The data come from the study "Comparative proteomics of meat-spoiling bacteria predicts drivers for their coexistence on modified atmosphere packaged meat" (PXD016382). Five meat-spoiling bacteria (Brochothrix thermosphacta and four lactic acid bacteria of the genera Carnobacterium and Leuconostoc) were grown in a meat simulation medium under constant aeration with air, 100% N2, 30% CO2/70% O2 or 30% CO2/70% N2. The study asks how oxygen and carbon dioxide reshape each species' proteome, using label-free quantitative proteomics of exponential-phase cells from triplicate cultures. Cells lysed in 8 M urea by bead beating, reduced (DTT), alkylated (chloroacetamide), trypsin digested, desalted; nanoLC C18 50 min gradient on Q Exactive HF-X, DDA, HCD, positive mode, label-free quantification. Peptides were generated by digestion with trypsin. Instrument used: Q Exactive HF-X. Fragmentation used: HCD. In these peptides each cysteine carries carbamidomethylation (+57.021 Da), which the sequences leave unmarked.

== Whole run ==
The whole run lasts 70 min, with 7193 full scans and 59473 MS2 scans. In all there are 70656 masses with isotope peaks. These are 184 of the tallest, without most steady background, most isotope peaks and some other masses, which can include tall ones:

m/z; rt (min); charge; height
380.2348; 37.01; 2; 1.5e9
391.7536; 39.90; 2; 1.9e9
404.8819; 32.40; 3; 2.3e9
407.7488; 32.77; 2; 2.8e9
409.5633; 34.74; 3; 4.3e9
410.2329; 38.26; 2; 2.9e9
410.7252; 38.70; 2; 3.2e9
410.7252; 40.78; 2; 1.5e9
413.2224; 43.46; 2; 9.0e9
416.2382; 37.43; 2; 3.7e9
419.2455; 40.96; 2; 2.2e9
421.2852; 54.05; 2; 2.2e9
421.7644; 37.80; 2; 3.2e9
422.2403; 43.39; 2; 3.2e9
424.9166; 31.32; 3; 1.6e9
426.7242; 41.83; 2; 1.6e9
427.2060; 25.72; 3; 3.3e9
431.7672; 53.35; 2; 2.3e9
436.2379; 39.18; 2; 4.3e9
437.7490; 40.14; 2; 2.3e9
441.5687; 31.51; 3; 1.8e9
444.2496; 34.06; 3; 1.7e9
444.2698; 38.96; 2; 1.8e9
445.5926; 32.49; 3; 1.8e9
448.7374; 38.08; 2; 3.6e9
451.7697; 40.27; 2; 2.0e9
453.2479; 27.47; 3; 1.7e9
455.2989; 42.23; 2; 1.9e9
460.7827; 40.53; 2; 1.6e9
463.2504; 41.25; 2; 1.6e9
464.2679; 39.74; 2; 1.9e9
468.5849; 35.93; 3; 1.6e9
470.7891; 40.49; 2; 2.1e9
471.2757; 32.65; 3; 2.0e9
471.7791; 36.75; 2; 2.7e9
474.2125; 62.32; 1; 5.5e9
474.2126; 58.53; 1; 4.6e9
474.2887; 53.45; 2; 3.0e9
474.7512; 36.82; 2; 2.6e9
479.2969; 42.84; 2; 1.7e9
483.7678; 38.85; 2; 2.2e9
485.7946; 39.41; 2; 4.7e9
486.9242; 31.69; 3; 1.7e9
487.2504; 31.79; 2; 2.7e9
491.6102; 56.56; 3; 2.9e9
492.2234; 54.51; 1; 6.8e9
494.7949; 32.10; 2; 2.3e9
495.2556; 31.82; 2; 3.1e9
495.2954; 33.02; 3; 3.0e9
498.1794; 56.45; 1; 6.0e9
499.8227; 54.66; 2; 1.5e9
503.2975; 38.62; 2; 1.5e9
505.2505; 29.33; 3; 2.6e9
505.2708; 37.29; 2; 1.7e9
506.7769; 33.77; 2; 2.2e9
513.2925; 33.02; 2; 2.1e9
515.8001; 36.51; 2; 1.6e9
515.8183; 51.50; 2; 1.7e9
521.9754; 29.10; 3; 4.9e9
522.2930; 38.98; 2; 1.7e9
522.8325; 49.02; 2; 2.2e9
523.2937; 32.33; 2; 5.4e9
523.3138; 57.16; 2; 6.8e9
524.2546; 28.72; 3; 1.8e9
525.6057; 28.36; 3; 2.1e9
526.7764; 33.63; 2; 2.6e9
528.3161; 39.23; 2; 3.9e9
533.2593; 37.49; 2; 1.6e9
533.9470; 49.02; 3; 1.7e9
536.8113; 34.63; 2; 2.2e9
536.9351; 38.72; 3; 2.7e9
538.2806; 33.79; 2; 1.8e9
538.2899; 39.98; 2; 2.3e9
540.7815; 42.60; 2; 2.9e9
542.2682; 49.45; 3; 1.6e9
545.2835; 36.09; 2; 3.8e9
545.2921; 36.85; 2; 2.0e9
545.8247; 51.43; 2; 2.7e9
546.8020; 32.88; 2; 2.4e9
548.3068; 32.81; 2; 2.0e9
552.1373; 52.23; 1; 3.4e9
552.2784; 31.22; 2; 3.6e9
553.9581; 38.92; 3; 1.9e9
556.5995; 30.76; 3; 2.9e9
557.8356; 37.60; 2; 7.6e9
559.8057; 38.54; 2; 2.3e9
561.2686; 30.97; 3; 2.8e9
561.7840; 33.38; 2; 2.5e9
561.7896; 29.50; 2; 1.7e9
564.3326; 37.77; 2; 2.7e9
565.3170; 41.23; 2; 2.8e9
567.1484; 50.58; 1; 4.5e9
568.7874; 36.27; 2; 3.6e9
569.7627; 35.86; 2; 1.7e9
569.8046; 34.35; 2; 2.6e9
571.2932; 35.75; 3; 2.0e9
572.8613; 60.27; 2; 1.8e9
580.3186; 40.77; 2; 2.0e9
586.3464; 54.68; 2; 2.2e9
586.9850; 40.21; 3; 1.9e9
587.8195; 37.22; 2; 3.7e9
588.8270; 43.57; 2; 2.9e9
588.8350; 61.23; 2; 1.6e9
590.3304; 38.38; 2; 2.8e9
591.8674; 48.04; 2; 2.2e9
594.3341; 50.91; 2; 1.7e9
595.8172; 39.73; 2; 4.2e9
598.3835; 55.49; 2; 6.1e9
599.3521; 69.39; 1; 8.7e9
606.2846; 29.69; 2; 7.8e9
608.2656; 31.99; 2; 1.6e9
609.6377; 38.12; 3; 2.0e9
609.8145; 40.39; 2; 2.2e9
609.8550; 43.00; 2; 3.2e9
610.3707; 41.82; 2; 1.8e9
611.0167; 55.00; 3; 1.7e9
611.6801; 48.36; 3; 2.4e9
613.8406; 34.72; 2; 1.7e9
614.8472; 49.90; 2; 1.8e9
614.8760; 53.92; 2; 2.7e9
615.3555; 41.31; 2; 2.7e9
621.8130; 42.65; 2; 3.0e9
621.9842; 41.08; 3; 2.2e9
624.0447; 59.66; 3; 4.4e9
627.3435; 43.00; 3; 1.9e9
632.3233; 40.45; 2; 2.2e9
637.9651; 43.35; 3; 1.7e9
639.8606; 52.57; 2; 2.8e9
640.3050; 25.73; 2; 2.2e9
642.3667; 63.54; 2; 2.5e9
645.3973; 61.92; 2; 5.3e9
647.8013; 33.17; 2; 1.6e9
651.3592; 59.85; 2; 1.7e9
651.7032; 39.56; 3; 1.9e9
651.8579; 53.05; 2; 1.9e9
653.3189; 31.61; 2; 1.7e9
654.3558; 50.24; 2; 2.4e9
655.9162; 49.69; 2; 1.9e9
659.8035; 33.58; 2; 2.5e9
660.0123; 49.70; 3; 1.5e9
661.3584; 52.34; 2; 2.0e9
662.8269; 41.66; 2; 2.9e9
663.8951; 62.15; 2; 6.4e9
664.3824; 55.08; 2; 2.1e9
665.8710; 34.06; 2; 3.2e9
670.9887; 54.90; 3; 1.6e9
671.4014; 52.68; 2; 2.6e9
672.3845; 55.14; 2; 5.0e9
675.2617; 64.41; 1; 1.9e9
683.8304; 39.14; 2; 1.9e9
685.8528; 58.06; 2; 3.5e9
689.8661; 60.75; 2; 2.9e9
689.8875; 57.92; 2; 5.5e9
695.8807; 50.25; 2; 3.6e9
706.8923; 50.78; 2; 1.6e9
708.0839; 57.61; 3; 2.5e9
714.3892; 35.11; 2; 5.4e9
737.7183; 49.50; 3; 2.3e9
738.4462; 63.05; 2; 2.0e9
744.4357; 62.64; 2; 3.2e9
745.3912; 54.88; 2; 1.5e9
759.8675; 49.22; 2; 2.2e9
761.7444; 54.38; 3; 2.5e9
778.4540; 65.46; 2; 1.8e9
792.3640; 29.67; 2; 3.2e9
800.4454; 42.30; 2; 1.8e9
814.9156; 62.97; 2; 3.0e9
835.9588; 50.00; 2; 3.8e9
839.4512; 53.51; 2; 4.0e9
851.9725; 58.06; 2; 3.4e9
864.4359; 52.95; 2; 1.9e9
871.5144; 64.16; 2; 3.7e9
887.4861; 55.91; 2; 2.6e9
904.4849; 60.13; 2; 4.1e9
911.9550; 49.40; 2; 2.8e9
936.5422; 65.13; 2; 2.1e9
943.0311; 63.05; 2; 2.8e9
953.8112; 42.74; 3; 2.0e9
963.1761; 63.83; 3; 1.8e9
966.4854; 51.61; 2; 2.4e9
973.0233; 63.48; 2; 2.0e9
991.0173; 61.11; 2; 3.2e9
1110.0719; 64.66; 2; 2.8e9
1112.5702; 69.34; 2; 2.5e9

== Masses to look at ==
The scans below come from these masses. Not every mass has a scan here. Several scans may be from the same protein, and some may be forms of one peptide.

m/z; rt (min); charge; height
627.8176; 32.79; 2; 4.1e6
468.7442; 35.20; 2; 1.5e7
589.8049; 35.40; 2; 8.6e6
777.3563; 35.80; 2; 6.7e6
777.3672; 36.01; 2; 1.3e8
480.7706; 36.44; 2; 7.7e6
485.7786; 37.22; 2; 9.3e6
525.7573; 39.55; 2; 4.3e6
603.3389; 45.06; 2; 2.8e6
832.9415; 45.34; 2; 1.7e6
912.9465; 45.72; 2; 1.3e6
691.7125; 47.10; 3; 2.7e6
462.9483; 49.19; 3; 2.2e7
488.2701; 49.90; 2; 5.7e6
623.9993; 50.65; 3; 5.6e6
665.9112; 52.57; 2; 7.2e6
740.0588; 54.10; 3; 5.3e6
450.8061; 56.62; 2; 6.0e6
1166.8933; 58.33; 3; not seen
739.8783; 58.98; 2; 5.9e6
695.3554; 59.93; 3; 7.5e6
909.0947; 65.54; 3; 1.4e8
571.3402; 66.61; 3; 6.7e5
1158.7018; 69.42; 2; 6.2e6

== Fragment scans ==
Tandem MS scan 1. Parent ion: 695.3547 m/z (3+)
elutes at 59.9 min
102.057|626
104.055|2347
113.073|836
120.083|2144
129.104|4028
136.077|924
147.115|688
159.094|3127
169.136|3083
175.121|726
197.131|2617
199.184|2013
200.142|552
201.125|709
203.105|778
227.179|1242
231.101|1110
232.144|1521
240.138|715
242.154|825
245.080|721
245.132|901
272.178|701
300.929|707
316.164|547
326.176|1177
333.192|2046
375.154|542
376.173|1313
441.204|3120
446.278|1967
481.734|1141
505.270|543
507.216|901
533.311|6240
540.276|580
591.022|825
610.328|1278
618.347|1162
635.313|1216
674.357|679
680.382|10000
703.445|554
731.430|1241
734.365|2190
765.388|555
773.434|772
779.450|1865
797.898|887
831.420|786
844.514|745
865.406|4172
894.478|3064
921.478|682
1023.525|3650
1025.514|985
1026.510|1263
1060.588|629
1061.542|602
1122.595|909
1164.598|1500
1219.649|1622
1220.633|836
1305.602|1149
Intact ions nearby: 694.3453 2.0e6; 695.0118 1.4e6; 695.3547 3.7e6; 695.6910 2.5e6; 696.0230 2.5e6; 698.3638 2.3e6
Possible sequences: unassigned

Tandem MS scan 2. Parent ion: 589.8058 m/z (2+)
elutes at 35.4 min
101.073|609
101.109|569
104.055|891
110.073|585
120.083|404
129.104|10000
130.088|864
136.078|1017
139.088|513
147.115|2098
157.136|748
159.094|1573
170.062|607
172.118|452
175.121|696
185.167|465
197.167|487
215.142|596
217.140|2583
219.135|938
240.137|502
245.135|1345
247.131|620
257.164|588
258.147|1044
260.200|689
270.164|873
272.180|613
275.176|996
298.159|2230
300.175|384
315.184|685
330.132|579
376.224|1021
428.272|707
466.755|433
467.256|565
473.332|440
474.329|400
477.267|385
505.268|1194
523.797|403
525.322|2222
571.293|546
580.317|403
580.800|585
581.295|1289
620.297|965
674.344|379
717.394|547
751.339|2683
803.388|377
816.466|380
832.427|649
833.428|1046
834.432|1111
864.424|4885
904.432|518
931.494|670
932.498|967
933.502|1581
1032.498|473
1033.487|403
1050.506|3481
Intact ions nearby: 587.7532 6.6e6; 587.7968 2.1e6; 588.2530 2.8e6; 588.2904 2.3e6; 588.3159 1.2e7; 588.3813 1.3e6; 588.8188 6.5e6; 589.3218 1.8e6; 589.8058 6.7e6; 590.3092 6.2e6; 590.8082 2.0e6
Possible sequences:
1) KWIMDETQK (confident, 99%)
From: Dephospho-CoA kinase (coaE, A0AAW8R8W3)
Peak labels:
* 101.07 = imm Q
* 101.11 = a(1)
* 104.06 = imm M
* 129.10 = y(1)-H2O
* 130.09 = y(1)-NH3
* 147.12 = y(1)
* 159.09 = imm W
* 217.14 = internal-IM-CO
* 245.14 = internal-IM
* 257.16 = y(2)-H2O
* 258.15 = y(2)-NH3
* 272.18 = internal-WI-CO
* 275.18 = y(2)
* 298.16 = b(2)-NH3
* 300.18 = internal-WI
* 315.18 = b(2)
* 376.22 = y(3)
* 428.27 = b(3)
* 505.27 = y(4)
* 580.80 = precursor-H2O²⁺
* 581.30 = precursor-NH3²⁺
* 620.30 = y(5)
* 674.34 = b(5)
* 751.34 = y(6)
* 803.39 = b(6)
* 864.42 = y(7)
* 904.43 = b(7)
* 1032.50 = b(8)
* 1033.49 = y(8)-NH3
* 1050.51 = y(8)

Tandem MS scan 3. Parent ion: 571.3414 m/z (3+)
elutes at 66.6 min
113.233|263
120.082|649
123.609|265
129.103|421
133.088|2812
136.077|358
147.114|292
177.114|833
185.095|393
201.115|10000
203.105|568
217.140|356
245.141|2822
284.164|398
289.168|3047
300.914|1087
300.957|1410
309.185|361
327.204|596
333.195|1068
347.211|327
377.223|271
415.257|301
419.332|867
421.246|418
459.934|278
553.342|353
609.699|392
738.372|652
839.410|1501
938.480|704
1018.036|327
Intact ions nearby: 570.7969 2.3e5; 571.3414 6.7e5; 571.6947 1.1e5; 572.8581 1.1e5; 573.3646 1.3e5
Possible sequences: no peptide assigned

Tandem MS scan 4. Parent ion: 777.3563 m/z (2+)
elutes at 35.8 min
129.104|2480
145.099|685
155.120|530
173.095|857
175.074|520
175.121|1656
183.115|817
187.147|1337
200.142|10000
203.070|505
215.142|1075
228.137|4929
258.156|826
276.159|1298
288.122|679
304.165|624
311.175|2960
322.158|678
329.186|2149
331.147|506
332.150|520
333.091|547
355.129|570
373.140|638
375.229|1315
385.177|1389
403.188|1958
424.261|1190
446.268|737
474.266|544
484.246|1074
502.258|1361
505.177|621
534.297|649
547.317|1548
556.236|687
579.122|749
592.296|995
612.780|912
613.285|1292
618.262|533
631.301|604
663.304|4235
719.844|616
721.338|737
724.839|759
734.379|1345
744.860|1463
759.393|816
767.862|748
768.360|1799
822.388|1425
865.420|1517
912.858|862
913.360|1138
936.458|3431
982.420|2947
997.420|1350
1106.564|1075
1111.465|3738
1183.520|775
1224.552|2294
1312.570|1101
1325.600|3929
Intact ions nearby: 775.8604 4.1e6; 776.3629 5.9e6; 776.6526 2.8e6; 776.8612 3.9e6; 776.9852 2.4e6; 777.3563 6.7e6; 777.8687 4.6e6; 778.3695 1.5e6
Possible sequences:
1) TADCGIAMAEGSTAAK (fairly confident, 90%)
From: Magnesium-transporting ATPase (CKN69_02110, A0A7Z8G6L8)
Peak labels:
* 129.10 = y(1)-H2O
* 145.10 = a(2)
* 173.10 = b(2)
* 200.14 = y(2)-H2O
* 288.12 = b(3)
* 505.18 = b(5)
* 534.30 = y(6)
* 618.26 = b(6)
* 734.38 = y(8)
* 768.36 = precursor-H2O²⁺
* 865.42 = y(9)
* 936.46 = y(10)
* 1106.56 = y(12)

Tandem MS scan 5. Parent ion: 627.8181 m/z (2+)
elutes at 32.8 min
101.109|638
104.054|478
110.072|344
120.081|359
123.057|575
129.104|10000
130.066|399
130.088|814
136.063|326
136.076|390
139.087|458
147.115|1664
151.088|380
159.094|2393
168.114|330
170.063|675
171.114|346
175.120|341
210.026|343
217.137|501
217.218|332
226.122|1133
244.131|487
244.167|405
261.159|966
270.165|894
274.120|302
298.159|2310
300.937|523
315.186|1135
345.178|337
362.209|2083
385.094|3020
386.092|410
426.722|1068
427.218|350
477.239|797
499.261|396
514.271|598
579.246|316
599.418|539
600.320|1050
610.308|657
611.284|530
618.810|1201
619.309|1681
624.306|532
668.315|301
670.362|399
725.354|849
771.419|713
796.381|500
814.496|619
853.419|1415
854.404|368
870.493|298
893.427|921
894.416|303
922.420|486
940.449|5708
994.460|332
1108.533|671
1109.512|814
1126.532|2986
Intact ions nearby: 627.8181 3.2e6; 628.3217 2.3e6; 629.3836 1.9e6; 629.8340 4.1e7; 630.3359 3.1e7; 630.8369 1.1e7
Possible sequences:
1) KWSGATFDTNK (confident, 99%)
From: Magnesium-transporting ATPase (CKN69_02110, A0A7Z8G6L8)
Peak labels:
* 101.11 = a(1)
* 120.08 = imm F
* 129.10 = y(1)-H2O
* 130.09 = y(1)-NH3
* 147.12 = y(1)
* 159.09 = imm W
* 244.13 = y(2)-NH3
* 261.16 = y(2)
* 298.16 = b(2)-NH3
* 315.19 = b(2)
* 345.18 = y(3)-NH3
* 362.21 = y(3)
* 427.22 = y(8)²⁺
* 477.24 = y(4)
* 618.81 = precursor-H2O²⁺
* 619.31 = precursor-NH3²⁺
* 624.31 = y(5)
* 725.35 = y(6)
* 853.42 = y(8)
* 893.43 = b(8)
* 940.45 = y(9)
* 1108.53 = b(10)
* 1109.51 = y(10)-NH3
* 1126.53 = y(10)

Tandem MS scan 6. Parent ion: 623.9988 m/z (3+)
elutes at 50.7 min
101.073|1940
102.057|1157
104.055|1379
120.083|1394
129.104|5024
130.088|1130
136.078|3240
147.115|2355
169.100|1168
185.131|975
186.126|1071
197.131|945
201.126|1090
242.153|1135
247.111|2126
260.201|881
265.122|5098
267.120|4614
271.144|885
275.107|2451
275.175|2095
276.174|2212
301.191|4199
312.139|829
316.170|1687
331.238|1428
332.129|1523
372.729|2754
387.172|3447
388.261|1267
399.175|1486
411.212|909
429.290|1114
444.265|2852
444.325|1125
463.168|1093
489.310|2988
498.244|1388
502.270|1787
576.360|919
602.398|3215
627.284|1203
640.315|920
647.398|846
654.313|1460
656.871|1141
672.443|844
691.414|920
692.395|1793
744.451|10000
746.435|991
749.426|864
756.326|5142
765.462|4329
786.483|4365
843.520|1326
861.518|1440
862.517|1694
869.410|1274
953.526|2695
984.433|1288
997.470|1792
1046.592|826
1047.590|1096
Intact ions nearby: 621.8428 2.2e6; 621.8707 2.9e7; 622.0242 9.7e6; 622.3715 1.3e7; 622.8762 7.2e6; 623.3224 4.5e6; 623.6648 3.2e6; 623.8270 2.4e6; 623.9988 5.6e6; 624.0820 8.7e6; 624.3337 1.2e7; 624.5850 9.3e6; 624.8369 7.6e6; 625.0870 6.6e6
Possible sequences:
1) AGHTVGMTGDGVNDILALK with an M+1 precursor (fairly confident, 90%)
From: Magnesium-transporting ATPase (CKN69_02110, A0A7Z8G6L8)
Peak labels:
* 101.07 = a(2)
* 104.06 = imm M
* 129.10 = y(1)-H2O
* 130.09 = y(1)-NH3
* 147.12 = y(1)
* 260.20 = y(2)
* 331.24 = y(3)
* 444.33 = y(4)
* 654.31 = b(7)
* 672.44 = y(6)
* 786.48 = y(7)
* 984.43 = b(11)

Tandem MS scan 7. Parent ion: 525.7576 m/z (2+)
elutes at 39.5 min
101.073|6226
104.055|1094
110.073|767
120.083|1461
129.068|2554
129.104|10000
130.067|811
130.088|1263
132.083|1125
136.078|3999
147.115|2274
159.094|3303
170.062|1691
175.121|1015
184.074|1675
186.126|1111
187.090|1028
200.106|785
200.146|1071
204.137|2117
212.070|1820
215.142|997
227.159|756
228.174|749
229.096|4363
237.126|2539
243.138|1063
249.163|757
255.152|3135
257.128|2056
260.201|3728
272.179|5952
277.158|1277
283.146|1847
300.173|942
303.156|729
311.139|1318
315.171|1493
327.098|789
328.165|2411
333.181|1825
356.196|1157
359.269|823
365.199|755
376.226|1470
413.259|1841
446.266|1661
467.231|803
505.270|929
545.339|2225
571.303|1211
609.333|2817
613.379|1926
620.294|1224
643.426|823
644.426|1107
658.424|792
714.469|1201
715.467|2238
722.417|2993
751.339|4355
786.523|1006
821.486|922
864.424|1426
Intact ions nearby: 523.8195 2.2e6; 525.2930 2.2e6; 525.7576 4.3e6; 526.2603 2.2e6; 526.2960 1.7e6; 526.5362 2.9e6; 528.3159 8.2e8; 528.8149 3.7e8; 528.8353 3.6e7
Compared with scan 2, the neutral mass is about 128.10 Da lighter. Shared peaks include scan 2's y(1), y(3), y(4), y(5), y(6) and y(7). Moved by the same mass: scan 2's b(3) to 300.17 (b(2) here).
Possible sequences:
1) WIMDETQK (confident, 99%)
From: Dephospho-CoA kinase (coaE, A0AAW8R8W3)
Peak labels:
* 101.07 = imm Q
* 104.06 = imm M
* 129.10 = y(1)-H2O
* 130.09 = y(1)-NH3
* 147.12 = y(1)
* 159.09 = imm W
* 272.18 = a(2)
* 300.17 = b(2)
* 376.23 = y(3)
* 505.27 = y(4)
* 620.29 = y(5)
* 751.34 = y(6)
* 864.42 = y(7)
Likely interfering peptide: NNVLYIEGK/2 at m/z 525.29, with y(2) 204.14, b(2) 229.10, b(3) 328.17, y(3) 333.18, y(4) 446.27, y(5) 609.33, y(6) 722.42, y(7) 821.49

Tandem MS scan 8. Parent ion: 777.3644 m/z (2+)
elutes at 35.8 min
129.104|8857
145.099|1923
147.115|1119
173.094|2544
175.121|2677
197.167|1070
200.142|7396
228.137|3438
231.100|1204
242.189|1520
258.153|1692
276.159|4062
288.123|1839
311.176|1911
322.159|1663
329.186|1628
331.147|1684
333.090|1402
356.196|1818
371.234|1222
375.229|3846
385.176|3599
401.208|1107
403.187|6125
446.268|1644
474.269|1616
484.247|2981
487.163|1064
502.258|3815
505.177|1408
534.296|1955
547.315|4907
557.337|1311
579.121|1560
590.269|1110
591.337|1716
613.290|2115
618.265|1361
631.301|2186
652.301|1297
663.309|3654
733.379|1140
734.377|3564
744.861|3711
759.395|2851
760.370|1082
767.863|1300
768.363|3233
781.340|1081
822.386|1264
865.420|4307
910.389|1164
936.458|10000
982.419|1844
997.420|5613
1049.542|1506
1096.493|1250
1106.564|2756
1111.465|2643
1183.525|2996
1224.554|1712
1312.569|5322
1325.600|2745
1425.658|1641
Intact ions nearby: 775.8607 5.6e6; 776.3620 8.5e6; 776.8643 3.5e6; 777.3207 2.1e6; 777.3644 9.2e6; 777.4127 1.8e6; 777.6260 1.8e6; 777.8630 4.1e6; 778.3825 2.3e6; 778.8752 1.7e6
The same precursor as scan 4 and at about the same time. Shared peaks include that scan's b(3), b(5), b(6), y(6), y(8), y(9), y(10) and y(12).
Possible sequences:
1) TADCGIAMAEGSTAAK (confident, 99%)
From: Magnesium-transporting ATPase (CKN69_02110, A0A7Z8G6L8)
Peak labels:
* 129.10 = y(1)-H2O
* 145.10 = a(2)
* 147.12 = y(1)
* 173.09 = b(2)
* 200.14 = y(2)-H2O
* 288.12 = b(3)
* 331.15 = internal-CGI
* 333.09 = internal-DCG
* 487.16 = b(5)-H2O
* 505.18 = b(5)
* 534.30 = y(6)
* 590.27 = a(6)
* 618.27 = b(6)
* 734.38 = y(8)
* 865.42 = y(9)
* 936.46 = y(10)
* 1049.54 = y(11)
* 1106.56 = y(12)

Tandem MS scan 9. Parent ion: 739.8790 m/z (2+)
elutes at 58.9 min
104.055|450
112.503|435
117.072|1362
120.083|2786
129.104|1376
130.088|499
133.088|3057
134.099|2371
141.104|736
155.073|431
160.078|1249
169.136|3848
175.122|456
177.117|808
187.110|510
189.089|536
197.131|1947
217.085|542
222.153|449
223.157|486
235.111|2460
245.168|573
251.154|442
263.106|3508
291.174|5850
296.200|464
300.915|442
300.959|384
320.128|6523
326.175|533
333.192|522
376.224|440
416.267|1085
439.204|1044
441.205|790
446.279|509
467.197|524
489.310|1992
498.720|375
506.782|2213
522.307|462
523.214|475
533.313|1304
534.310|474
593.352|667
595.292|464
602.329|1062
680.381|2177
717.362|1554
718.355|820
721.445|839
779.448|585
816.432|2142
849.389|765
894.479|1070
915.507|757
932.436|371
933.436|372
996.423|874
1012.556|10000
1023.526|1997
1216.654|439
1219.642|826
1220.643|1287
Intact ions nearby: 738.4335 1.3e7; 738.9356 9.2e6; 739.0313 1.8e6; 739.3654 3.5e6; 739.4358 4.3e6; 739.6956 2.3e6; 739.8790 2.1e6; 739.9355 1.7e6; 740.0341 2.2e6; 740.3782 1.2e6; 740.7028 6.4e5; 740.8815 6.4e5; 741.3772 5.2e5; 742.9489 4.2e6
Possible sequences:
1) DFGFPVVDADLGAR (confident, 99%)
From: Dephospho-CoA kinase (coaE, A0AAW8R8W3)
Peak labels:
* 120.08 = imm F
* 169.14 = internal-PV-CO
* 175.12 = y(1)
* 197.13 = internal-PV
* 235.11 = a(2)
* 263.11 = b(2)
* 296.20 = internal-PVV
* 320.13 = b(3)
* 416.27 = y(4)
* 439.20 = a(4)
* 467.20 = b(4)
* 506.78 = y(10)²⁺
* 602.33 = y(6)
* 717.36 = y(7)
* 816.43 = y(8)
* 915.51 = y(9)
* 1012.56 = y(10)
* 1216.65 = y(12)

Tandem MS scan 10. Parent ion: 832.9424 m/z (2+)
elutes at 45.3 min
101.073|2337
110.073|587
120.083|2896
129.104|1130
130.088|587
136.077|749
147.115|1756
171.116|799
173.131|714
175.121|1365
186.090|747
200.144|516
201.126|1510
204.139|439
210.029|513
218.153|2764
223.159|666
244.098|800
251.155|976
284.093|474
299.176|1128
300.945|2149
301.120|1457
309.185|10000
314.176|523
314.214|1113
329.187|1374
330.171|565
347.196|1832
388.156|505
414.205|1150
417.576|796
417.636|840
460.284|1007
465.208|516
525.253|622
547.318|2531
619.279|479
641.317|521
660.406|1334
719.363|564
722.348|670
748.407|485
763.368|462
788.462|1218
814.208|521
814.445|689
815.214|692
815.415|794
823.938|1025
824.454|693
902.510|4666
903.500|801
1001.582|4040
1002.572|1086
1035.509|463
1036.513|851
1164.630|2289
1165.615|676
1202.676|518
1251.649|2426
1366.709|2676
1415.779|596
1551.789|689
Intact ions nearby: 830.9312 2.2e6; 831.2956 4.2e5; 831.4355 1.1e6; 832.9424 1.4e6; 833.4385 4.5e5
Possible sequences:
1) IGQDSYVNQLSIEAK (confident, 99%)
From: Magnesium-transporting ATPase (CKN69_02110, A0A7Z8G6L8)
Peak labels:
* 101.07 = imm Q
* 129.10 = y(1)-H2O
* 130.09 = y(1)-NH3
* 136.08 = imm Y
* 147.12 = y(1)
* 171.12 = b(2)
* 186.09 = internal-GQ
* 200.14 = y(2)-H2O
* 201.13 = y(2)-NH3
* 218.15 = y(2)
* 244.10 = internal-QD
* 299.18 = b(3)
* 301.12 = internal-GQD
* 314.18 = internal-IEA
* 314.21 = internal-LSI
* 329.19 = y(3)-H2O
* 330.17 = y(3)-NH3
* 347.20 = y(3)
* 414.21 = b(4)
* 460.28 = y(4)
* 465.21 = internal-DSYV
* 547.32 = y(5)
* 660.41 = y(6)
* 763.37 = b(7)
* 788.46 = y(7)
* 823.94 = precursor-H2O²⁺
* 902.51 = y(8)
* 1001.58 = y(9)
* 1164.63 = y(10)
* 1366.71 = y(12)
* 1551.79 = y(14)

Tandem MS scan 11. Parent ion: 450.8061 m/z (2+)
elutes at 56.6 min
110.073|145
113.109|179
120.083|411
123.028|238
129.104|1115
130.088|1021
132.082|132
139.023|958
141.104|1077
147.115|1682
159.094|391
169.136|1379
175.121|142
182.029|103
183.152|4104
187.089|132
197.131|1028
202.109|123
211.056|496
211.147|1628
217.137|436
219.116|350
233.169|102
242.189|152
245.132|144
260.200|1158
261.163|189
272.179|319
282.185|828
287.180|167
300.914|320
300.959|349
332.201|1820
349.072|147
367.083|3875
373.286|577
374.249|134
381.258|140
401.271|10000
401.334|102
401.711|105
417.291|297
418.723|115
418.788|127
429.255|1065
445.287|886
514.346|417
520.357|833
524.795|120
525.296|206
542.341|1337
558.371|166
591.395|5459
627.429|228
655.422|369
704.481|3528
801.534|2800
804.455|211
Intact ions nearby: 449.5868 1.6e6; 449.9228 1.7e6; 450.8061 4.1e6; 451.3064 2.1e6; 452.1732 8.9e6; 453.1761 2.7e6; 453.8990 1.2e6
Possible sequences:
1) VPIAFLLK (confident, 99%)
From: Divergent PAP2 family protein (CKN69_05295, A0A2R8A2V6)
Peak labels:
* 120.08 = imm F
* 129.10 = y(1)-H2O
* 130.09 = y(1)-NH3
* 147.12 = y(1)
* 169.14 = a(2)
* 183.15 = internal-PI-CO
* 197.13 = b(2)
* 211.15 = internal-PI
* 219.12 = internal-AF
* 233.17 = internal-FL-CO
* 242.19 = y(2)-H2O
* 260.20 = y(2)
* 261.16 = internal-FL
* 282.19 = internal-PIA
* 332.20 = internal-IAF
* 373.29 = y(3)
* 374.25 = internal-FLL
* 381.26 = b(4)
* 401.27 = y(7)²⁺
* 429.26 = internal-PIAF
* 445.29 = internal-IAFL
* 520.36 = y(4)
* 542.34 = internal-PIAFL
* 591.40 = y(5)
* 655.42 = internal-PIAFLL
* 704.48 = y(6)
* 801.53 = y(7)

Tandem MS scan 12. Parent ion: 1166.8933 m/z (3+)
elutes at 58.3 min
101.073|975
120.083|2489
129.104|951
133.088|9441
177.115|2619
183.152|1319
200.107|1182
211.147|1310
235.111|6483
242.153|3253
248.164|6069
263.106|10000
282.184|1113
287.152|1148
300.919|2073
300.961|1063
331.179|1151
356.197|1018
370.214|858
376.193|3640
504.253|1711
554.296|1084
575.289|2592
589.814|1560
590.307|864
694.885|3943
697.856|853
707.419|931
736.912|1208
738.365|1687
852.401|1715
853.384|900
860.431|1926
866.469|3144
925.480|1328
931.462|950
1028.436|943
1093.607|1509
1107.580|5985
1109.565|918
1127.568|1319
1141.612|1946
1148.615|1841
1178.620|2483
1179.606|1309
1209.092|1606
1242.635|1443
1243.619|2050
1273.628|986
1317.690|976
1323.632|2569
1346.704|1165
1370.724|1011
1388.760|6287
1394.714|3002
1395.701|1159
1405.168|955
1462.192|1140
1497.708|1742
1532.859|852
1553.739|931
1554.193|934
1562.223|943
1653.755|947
Possible sequences: unknown

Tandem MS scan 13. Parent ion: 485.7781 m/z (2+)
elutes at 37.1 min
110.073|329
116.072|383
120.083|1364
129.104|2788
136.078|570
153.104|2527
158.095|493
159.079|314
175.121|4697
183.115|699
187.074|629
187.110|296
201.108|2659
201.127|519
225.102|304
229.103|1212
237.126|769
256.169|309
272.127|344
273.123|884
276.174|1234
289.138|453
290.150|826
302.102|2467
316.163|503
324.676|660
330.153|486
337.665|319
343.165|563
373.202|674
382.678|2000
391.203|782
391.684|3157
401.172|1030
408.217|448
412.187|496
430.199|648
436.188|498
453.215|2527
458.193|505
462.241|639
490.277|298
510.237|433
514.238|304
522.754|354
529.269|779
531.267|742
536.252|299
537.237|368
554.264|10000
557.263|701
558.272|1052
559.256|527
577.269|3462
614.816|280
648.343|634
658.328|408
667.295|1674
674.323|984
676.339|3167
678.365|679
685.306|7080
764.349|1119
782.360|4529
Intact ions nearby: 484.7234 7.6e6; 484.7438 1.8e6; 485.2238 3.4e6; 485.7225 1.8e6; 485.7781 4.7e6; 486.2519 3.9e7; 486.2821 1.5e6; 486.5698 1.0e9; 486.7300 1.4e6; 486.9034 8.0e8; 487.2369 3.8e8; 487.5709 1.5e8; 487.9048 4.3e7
Possible sequences: no confident match

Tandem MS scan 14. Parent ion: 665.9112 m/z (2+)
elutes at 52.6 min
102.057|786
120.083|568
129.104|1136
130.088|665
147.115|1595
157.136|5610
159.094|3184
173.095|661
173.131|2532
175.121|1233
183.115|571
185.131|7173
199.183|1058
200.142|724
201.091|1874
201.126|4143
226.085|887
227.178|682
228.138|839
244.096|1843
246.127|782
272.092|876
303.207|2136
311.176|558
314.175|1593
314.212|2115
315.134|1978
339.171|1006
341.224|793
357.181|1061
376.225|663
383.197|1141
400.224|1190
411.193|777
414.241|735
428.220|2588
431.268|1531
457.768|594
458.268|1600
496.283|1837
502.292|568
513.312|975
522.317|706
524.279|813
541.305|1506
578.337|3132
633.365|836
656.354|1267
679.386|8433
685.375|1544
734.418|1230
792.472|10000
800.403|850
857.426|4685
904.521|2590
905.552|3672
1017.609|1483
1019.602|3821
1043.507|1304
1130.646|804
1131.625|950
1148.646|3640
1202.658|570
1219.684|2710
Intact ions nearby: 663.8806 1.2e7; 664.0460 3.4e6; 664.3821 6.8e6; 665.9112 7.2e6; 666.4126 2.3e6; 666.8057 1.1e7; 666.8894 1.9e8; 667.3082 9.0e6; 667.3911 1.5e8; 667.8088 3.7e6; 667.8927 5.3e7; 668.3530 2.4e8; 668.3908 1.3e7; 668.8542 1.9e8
Possible sequences:
1) TVILGLTGSIATGK (confident, 99%)
From: Dephospho-CoA kinase (coaE, A0AAW8R8W3)
Peak labels:
* 129.10 = y(1)-H2O
* 130.09 = y(1)-NH3
* 147.12 = y(1)
* 173.13 = a(2)
* 183.12 = b(2)-H2O
* 201.13 = b(2)
* 314.21 = b(3)
* 376.23 = y(4)
* 633.37 = y(7)
* 734.42 = y(8)
* 904.52 = y(10)
* 1017.61 = y(11)
Likely interfering peptide: IAENLLTFQGVK/2 at m/z 666.89, with b(2) 185.13, y(3) 303.21, b(3) 314.18, b(4) 428.22, y(4) 431.27, b(5) 541.31, y(5) 578.34, y(6) 679.39, y(7) 792.47, y(8) 905.55, y(9) 1019.60, y(10) 1148.65, y(11) 1219.68

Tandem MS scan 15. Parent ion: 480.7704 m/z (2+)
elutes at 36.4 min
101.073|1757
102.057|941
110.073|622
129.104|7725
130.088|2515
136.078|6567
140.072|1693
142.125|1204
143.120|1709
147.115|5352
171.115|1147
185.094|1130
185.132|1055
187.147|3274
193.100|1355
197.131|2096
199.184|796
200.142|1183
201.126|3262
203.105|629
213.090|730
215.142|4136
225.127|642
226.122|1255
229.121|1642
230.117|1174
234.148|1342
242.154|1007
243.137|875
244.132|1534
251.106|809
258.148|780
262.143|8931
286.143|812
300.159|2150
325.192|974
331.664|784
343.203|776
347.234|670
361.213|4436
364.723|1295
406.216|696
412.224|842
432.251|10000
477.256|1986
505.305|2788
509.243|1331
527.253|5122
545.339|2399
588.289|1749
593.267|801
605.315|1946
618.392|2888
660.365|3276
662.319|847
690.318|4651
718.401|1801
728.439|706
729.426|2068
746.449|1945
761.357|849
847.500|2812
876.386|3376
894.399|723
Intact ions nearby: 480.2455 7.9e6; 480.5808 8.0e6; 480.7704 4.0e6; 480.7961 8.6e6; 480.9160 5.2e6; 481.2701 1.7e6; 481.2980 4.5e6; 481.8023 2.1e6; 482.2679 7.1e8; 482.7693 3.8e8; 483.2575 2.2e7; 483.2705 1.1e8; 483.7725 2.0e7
Possible sequences:
1) ELIQAMQK (confident, 99%)
From: Magnesium-transporting ATPase (CKN69_02110, A0A7Z8G6L8)
Peak labels:
* 101.07 = imm Q
* 102.06 = a(1)
* 129.10 = y(1)-H2O
* 130.09 = y(1)-NH3
* 147.12 = y(1)
* 215.14 = a(2)
* 225.13 = b(2)-H2O
* 243.14 = b(2)
* 258.15 = y(2)-NH3
* 406.22 = y(3)
* 477.26 = y(4)
* 588.29 = y(5)-NH3
* 605.32 = y(5)
* 718.40 = y(6)
Likely interfering peptide: ITQLGTLSK/2 at m/z 480.80, with y(2) 234.15, b(3) 343.20, y(3) 347.23, y(5) 505.31, y(6) 618.39, y(7) 746.45, y(8) 847.50

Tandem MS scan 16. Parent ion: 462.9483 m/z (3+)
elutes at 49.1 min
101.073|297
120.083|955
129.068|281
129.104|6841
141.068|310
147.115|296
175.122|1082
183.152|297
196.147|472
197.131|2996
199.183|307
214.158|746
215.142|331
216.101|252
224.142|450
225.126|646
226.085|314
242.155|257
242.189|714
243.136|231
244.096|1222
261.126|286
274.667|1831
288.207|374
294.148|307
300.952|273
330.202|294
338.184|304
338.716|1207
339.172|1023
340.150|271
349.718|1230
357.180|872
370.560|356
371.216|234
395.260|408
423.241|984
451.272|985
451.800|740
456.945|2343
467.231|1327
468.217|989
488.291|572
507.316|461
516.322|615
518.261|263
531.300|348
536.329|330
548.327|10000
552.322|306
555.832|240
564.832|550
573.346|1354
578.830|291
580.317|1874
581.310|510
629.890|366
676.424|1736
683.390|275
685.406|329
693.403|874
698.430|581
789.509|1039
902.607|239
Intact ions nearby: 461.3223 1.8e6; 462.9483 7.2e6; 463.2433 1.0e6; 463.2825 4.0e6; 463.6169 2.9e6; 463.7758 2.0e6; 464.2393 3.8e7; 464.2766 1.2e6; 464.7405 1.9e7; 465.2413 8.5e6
Possible sequences:
1) QLNELLKPYIR (confident, 99%)
From: Dephospho-CoA kinase (coaE, A0AAW8R8W3)
Peak labels:
* 101.07 = a(1)
* 175.12 = y(1)
* 214.16 = a(2)
* 215.14 = internal-EL-CO
* 216.10 = internal-NE-CO
* 224.14 = b(2)-H2O
* 225.13 = b(2)-NH3
* 226.09 = internal-NE-H2O
* 242.16 = b(2)
* 242.19 = internal-LK
* 243.14 = internal-EL
* 244.10 = internal-NE
* 261.13 = internal-PY
* 274.67 = y(4)²⁺
* 288.21 = y(2)
* 330.20 = y(5)-NH3²⁺
* 338.18 = b(3)-H2O
* 338.72 = y(5)²⁺
* 339.17 = b(3)-NH3
* 357.18 = internal-LNE
* 395.26 = y(6)²⁺
* 451.27 = y(3)
* 451.80 = y(7)²⁺
* 456.95 = precursor-H2O³⁺
* 467.23 = b(4)-H2O
* 468.22 = b(4)-NH3
* 507.32 = y(8)-H2O²⁺
* 516.32 = y(8)²⁺
* 531.30 = y(4)-NH3
* 548.33 = y(4)
* 564.83 = y(9)-NH3²⁺
* 573.35 = y(9)²⁺
* 580.32 = b(5)-H2O
* 629.89 = y(10)²⁺
* 676.42 = y(5)
* 693.40 = b(6)-H2O
* 789.51 = y(6)

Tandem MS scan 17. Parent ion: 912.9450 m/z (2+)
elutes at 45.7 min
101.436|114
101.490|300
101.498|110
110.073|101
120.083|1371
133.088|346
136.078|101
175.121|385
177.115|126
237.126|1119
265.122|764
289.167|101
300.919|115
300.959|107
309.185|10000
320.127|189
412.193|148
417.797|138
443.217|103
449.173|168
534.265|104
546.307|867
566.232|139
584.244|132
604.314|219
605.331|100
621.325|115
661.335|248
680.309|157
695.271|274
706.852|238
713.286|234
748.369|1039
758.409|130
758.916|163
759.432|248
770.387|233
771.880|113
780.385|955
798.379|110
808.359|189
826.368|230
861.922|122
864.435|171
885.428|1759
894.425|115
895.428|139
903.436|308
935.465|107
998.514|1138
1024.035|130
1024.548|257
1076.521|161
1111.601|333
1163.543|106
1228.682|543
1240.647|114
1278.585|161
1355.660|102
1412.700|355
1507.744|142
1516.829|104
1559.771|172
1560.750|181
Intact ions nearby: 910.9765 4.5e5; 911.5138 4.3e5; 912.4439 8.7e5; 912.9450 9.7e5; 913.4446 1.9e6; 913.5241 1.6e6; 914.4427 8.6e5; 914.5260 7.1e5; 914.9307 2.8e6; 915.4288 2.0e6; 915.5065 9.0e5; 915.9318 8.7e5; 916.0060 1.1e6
Possible sequences:
1) TYFGDEIIHSDGSLNR with an M+1 precursor (confident, 99%)
From: Dephospho-CoA kinase (coaE, A0AAW8R8W3)
Peak labels:
* 110.07 = imm H
* 120.08 = imm F
* 136.08 = imm Y
* 175.12 = y(1)
* 237.13 = a(2)
* 265.12 = b(2)
* 289.17 = y(2)
* 320.13 = internal-FGD
* 412.19 = b(3)
* 443.22 = y(8)²⁺
* 449.17 = internal-FGDE
* 546.31 = y(5)
* 566.23 = b(5)-H2O
* 584.24 = b(5)
* 661.34 = y(6)
* 695.27 = b(6)-H2O
* 706.85 = y(13)²⁺
* 713.29 = b(6)
* 748.37 = y(7)
* 771.88 = y(14)-NH3²⁺
* 780.39 = y(14)²⁺
* 798.38 = a(7)
* 808.36 = b(7)-H2O
* 826.37 = b(7)
* 861.92 = y(15)²⁺
* 885.43 = y(8)
* 903.44 = precursor-H2O²⁺
* 998.51 = y(9)
* 1076.52 = b(9)
* 1111.60 = y(10)
* 1163.54 = b(10)
* 1240.65 = y(11)
* 1278.59 = b(11)
* 1355.66 = y(12)
* 1412.70 = y(13)
* 1559.77 = y(14)

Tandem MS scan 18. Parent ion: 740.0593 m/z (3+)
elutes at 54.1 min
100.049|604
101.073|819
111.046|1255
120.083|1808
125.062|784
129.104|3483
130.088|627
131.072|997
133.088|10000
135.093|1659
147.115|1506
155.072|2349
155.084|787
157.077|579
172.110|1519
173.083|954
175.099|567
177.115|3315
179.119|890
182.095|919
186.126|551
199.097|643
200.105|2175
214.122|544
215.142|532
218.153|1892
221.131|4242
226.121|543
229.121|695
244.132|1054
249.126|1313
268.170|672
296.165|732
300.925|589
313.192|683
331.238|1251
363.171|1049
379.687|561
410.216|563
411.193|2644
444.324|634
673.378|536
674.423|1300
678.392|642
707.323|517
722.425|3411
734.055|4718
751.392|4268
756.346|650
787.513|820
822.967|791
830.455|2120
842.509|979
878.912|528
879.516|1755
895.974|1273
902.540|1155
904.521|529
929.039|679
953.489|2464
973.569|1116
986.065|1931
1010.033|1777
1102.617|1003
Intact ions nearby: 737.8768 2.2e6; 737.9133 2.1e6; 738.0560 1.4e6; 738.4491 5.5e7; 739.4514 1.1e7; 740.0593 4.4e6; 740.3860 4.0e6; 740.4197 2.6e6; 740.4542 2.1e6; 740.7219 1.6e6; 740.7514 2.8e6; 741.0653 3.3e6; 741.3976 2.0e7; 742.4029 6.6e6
Possible sequences:
1) QAIDMSQVDKEADLTEIIAK (confident, 99%)
From: Magnesium-transporting ATPase (CKN69_02110, A0A7Z8G6L8)
Peak labels:
* 101.07 = a(1)
* 129.10 = y(1)-H2O
* 130.09 = y(1)-NH3
* 147.12 = y(1)
* 172.11 = a(2)
* 182.10 = b(2)-H2O
* 200.11 = b(2)
* 218.15 = y(2)
* 296.17 = b(3)-NH3
* 313.19 = b(3)
* 331.24 = y(3)
* 411.19 = b(4)-NH3
* 444.32 = y(4)
* 673.38 = y(12)²⁺
* 674.42 = y(6)
* 707.32 = b(13)-H2O²⁺
* 734.06 = precursor-H2O³⁺
* 756.35 = b(7)-H2O
* 830.46 = y(15)²⁺
* 878.91 = b(16)-H2O²⁺
* 895.97 = y(16)²⁺
* 902.54 = y(8)
* 953.49 = y(17)²⁺
* 973.57 = y(9)
* 1010.03 = y(18)²⁺
* 1102.62 = y(10)

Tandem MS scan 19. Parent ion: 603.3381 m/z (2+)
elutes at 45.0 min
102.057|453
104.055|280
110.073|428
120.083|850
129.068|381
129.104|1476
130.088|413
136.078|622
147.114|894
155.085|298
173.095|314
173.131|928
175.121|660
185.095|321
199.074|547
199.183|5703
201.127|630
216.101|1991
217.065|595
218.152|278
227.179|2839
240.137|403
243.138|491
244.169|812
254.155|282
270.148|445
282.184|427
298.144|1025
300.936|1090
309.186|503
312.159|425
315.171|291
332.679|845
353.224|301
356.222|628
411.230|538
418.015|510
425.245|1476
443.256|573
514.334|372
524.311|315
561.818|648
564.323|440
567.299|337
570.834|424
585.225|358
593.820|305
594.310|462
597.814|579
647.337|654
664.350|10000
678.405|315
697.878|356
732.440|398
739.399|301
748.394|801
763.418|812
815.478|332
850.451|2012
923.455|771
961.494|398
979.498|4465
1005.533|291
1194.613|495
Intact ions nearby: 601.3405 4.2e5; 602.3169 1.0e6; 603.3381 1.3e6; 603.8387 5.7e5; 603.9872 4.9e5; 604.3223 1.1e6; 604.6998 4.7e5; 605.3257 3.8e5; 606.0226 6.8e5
Possible sequences:
1) LIESVPFSSAR (confident, 99%)
From: Magnesium-transporting ATPase (CKN69_02110, A0A7Z8G6L8)
Peak labels:
* 102.06 = imm E
* 120.08 = imm F
* 175.12 = y(1)
* 199.18 = a(2)
* 227.18 = b(2)
* 243.14 = internal-IE
* 332.68 = y(6)²⁺
* 356.22 = b(3)
* 425.25 = b(4)-H2O
* 443.26 = b(4)
* 524.31 = b(5)-H2O
* 567.30 = y(5)
* 664.35 = y(6)
* 763.42 = y(7)
* 850.45 = y(8)
* 961.49 = y(9)-H2O
* 979.50 = y(9)

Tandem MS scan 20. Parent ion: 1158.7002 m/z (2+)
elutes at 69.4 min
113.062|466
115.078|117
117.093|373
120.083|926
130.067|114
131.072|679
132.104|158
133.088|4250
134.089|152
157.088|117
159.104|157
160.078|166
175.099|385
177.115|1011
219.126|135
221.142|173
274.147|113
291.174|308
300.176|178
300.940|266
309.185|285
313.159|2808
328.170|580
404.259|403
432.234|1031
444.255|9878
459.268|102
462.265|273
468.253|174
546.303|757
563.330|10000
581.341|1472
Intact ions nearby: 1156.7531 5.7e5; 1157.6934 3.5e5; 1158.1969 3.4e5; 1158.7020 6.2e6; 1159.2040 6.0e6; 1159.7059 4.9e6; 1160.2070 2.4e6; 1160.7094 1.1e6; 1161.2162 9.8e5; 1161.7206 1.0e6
Possible sequences: unidentified

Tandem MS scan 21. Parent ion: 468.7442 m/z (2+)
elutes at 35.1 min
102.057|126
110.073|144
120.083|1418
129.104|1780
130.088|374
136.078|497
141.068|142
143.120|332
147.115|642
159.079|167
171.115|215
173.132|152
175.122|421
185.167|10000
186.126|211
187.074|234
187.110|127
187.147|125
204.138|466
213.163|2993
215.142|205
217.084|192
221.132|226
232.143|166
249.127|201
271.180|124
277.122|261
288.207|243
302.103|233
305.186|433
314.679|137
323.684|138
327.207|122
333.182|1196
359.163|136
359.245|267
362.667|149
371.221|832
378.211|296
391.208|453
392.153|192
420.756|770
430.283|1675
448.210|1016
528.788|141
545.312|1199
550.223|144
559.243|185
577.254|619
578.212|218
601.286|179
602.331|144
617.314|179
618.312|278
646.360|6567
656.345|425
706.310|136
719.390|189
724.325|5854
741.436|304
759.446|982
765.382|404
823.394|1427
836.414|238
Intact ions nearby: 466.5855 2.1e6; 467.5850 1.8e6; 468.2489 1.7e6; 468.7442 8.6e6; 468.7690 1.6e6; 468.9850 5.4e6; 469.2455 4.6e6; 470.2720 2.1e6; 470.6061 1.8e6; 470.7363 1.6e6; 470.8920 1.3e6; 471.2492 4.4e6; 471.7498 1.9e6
Possible sequences:
1) IVFEDGEK (fairly confident, 95%)
2) IVFEDEGK (doubtful, 5%)
These differ by one swap of neighbours.
From: Dephospho-CoA kinase (coaE, A0AAW8R8W3)
Peak labels under the best match:
* 102.06 = imm E
* 120.08 = imm F
* 129.10 = y(1)-H2O
* 130.09 = y(1)-NH3
* 147.12 = y(1)
* 159.08 = internal-GE-CO
* 185.17 = a(2)
* 187.07 = internal-GE
* 213.16 = b(2)
* 249.13 = internal-FE-CO
* 277.12 = internal-FE
* 302.10 = internal-EDG
* 333.18 = y(3)
* 362.67 = y(6)²⁺
* 392.15 = internal-FED
* 448.21 = y(4)
* 559.24 = y(5)-H2O
* 577.25 = y(5)
* 706.31 = y(6)-H2O
* 724.33 = y(6)
* 823.39 = y(7)

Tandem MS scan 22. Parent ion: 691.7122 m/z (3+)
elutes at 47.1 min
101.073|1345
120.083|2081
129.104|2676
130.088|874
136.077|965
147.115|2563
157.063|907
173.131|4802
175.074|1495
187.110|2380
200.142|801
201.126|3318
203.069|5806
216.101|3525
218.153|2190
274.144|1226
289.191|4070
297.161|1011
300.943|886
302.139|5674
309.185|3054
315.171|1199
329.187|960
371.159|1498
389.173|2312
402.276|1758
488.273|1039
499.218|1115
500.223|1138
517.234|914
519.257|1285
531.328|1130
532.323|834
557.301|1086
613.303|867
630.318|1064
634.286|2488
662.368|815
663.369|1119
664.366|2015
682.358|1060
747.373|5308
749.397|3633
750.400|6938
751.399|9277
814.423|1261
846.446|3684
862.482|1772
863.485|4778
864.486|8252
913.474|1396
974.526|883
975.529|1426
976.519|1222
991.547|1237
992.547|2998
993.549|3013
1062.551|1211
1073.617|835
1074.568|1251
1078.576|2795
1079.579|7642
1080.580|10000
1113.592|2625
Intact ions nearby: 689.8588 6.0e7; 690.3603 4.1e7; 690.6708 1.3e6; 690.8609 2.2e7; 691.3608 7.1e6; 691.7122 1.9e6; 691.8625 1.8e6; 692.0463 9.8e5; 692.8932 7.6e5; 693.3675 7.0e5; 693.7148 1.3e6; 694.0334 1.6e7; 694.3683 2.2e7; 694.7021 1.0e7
Possible sequences:
1) SIVEKEQLADIVIDNNGSK with an M+1 precursor (fairly confident, 90%)
From: Dephospho-CoA kinase (coaE, A0AAW8R8W3)
Peak labels:
* 101.07 = imm Q
* 129.10 = y(1)-H2O
* 130.09 = y(1)-NH3
* 147.12 = y(1)
* 173.13 = a(2)
* 201.13 = b(2)
* 274.14 = y(3)-NH3
* 519.26 = y(5)
* 557.30 = b(10)²⁺
* 634.29 = y(6)
* 662.37 = y(18)³⁺
* 663.37 = b(12)²⁺
* 747.37 = y(7)
* 749.40 = y(14)-H2O²⁺
* 846.45 = y(8)
* 1074.57 = y(10)
* 1113.59 = b(10)

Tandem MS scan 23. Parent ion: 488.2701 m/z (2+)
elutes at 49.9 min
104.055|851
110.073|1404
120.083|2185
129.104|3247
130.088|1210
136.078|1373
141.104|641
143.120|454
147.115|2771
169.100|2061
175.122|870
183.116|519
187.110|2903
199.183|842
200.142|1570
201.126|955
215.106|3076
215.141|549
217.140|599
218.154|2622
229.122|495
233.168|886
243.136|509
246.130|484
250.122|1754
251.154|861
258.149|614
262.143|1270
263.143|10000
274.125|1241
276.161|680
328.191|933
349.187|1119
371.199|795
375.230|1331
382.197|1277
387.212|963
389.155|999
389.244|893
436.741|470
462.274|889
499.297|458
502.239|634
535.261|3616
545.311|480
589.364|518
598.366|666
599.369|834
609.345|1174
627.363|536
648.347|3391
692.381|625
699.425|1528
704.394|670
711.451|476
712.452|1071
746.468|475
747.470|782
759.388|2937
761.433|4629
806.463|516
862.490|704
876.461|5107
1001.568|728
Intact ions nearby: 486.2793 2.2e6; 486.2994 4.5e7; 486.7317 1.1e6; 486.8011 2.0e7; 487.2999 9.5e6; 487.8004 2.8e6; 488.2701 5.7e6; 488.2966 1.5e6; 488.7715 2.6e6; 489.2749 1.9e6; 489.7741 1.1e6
Possible sequences:
1) VDLLCLDK (fairly confident, 95%)
From: Magnesium-transporting ATPase (CKN69_02110, A0A7Z8G6L8)
Peak labels:
* 129.10 = y(1)-H2O
* 130.09 = y(1)-NH3
* 147.12 = y(1)
* 187.11 = a(2)
* 215.11 = b(2)
* 262.14 = y(2)
* 328.19 = b(3)
* 375.23 = y(3)
* 387.21 = internal-LLC
* 389.16 = internal-CLD
* 502.24 = internal-DLLC
* 535.26 = y(4)
* 648.35 = y(5)
* 761.43 = y(6)
* 876.46 = y(7)

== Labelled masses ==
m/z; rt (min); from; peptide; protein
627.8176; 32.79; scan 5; KWSGATFDTNK; Magnesium-transporting ATPase (A0A7Z8G6L8)
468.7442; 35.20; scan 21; IVFEDGEK; coaE
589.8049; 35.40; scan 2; KWIMDETQK; coaE
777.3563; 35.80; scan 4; TADCGIAMAEGSTAAK; Magnesium-transporting ATPase (A0A7Z8G6L8)
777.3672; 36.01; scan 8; TADCGIAMAEGSTAAK; Magnesium-transporting ATPase (A0A7Z8G6L8)
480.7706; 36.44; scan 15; ELIQAMQK; Magnesium-transporting ATPase (A0A7Z8G6L8)
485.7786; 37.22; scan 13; not assigned; -
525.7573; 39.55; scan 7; WIMDETQK; coaE
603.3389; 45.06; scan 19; LIESVPFSSAR; Magnesium-transporting ATPase (A0A7Z8G6L8)
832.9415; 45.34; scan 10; IGQDSYVNQLSIEAK; Magnesium-transporting ATPase (A0A7Z8G6L8)
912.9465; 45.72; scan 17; TYFGDEIIHSDGSLNR with an M+1 precursor; coaE
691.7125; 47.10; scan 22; SIVEKEQLADIVIDNNGSK with an M+1 precursor; coaE
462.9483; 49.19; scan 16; QLNELLKPYIR; coaE
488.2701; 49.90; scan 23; VDLLCLDK; Magnesium-transporting ATPase (A0A7Z8G6L8)
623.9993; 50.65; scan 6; AGHTVGMTGDGVNDILALK with an M+1 precursor; Magnesium-transporting ATPase (A0A7Z8G6L8)
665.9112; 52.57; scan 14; TVILGLTGSIATGK; coaE
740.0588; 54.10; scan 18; QAIDMSQVDKEADLTEIIAK; Magnesium-transporting ATPase (A0A7Z8G6L8)
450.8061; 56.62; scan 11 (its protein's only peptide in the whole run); VPIAFLLK; Divergent PAP2 family protein (A0A2R8A2V6) (rests on one peptide)
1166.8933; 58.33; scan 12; not assigned; -
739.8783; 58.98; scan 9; DFGFPVVDADLGAR; coaE
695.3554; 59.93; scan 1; not assigned; -
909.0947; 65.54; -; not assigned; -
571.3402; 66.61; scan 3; not assigned; -
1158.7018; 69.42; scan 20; not assigned; -

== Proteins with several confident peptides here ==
- Scans 2, 7, 9, 14, 16, 17, 21 and 22: 8 peptides of Dephospho-CoA kinase (coaE, A0AAW8R8W3). These scans cover residues 2-15, 24-37, 52-67, 73-80, 83-102 and 164-182 of its 203 residues.
- Scans 4, 5, 6, 8, 10, 15, 18, 19 and 23: 8 peptides of Magnesium-transporting ATPase (CKN69_02110, A0A7Z8G6L8). These scans cover residues 173-187, 282-289, 347-368, 474-493 and 507-549 of its 765 residues.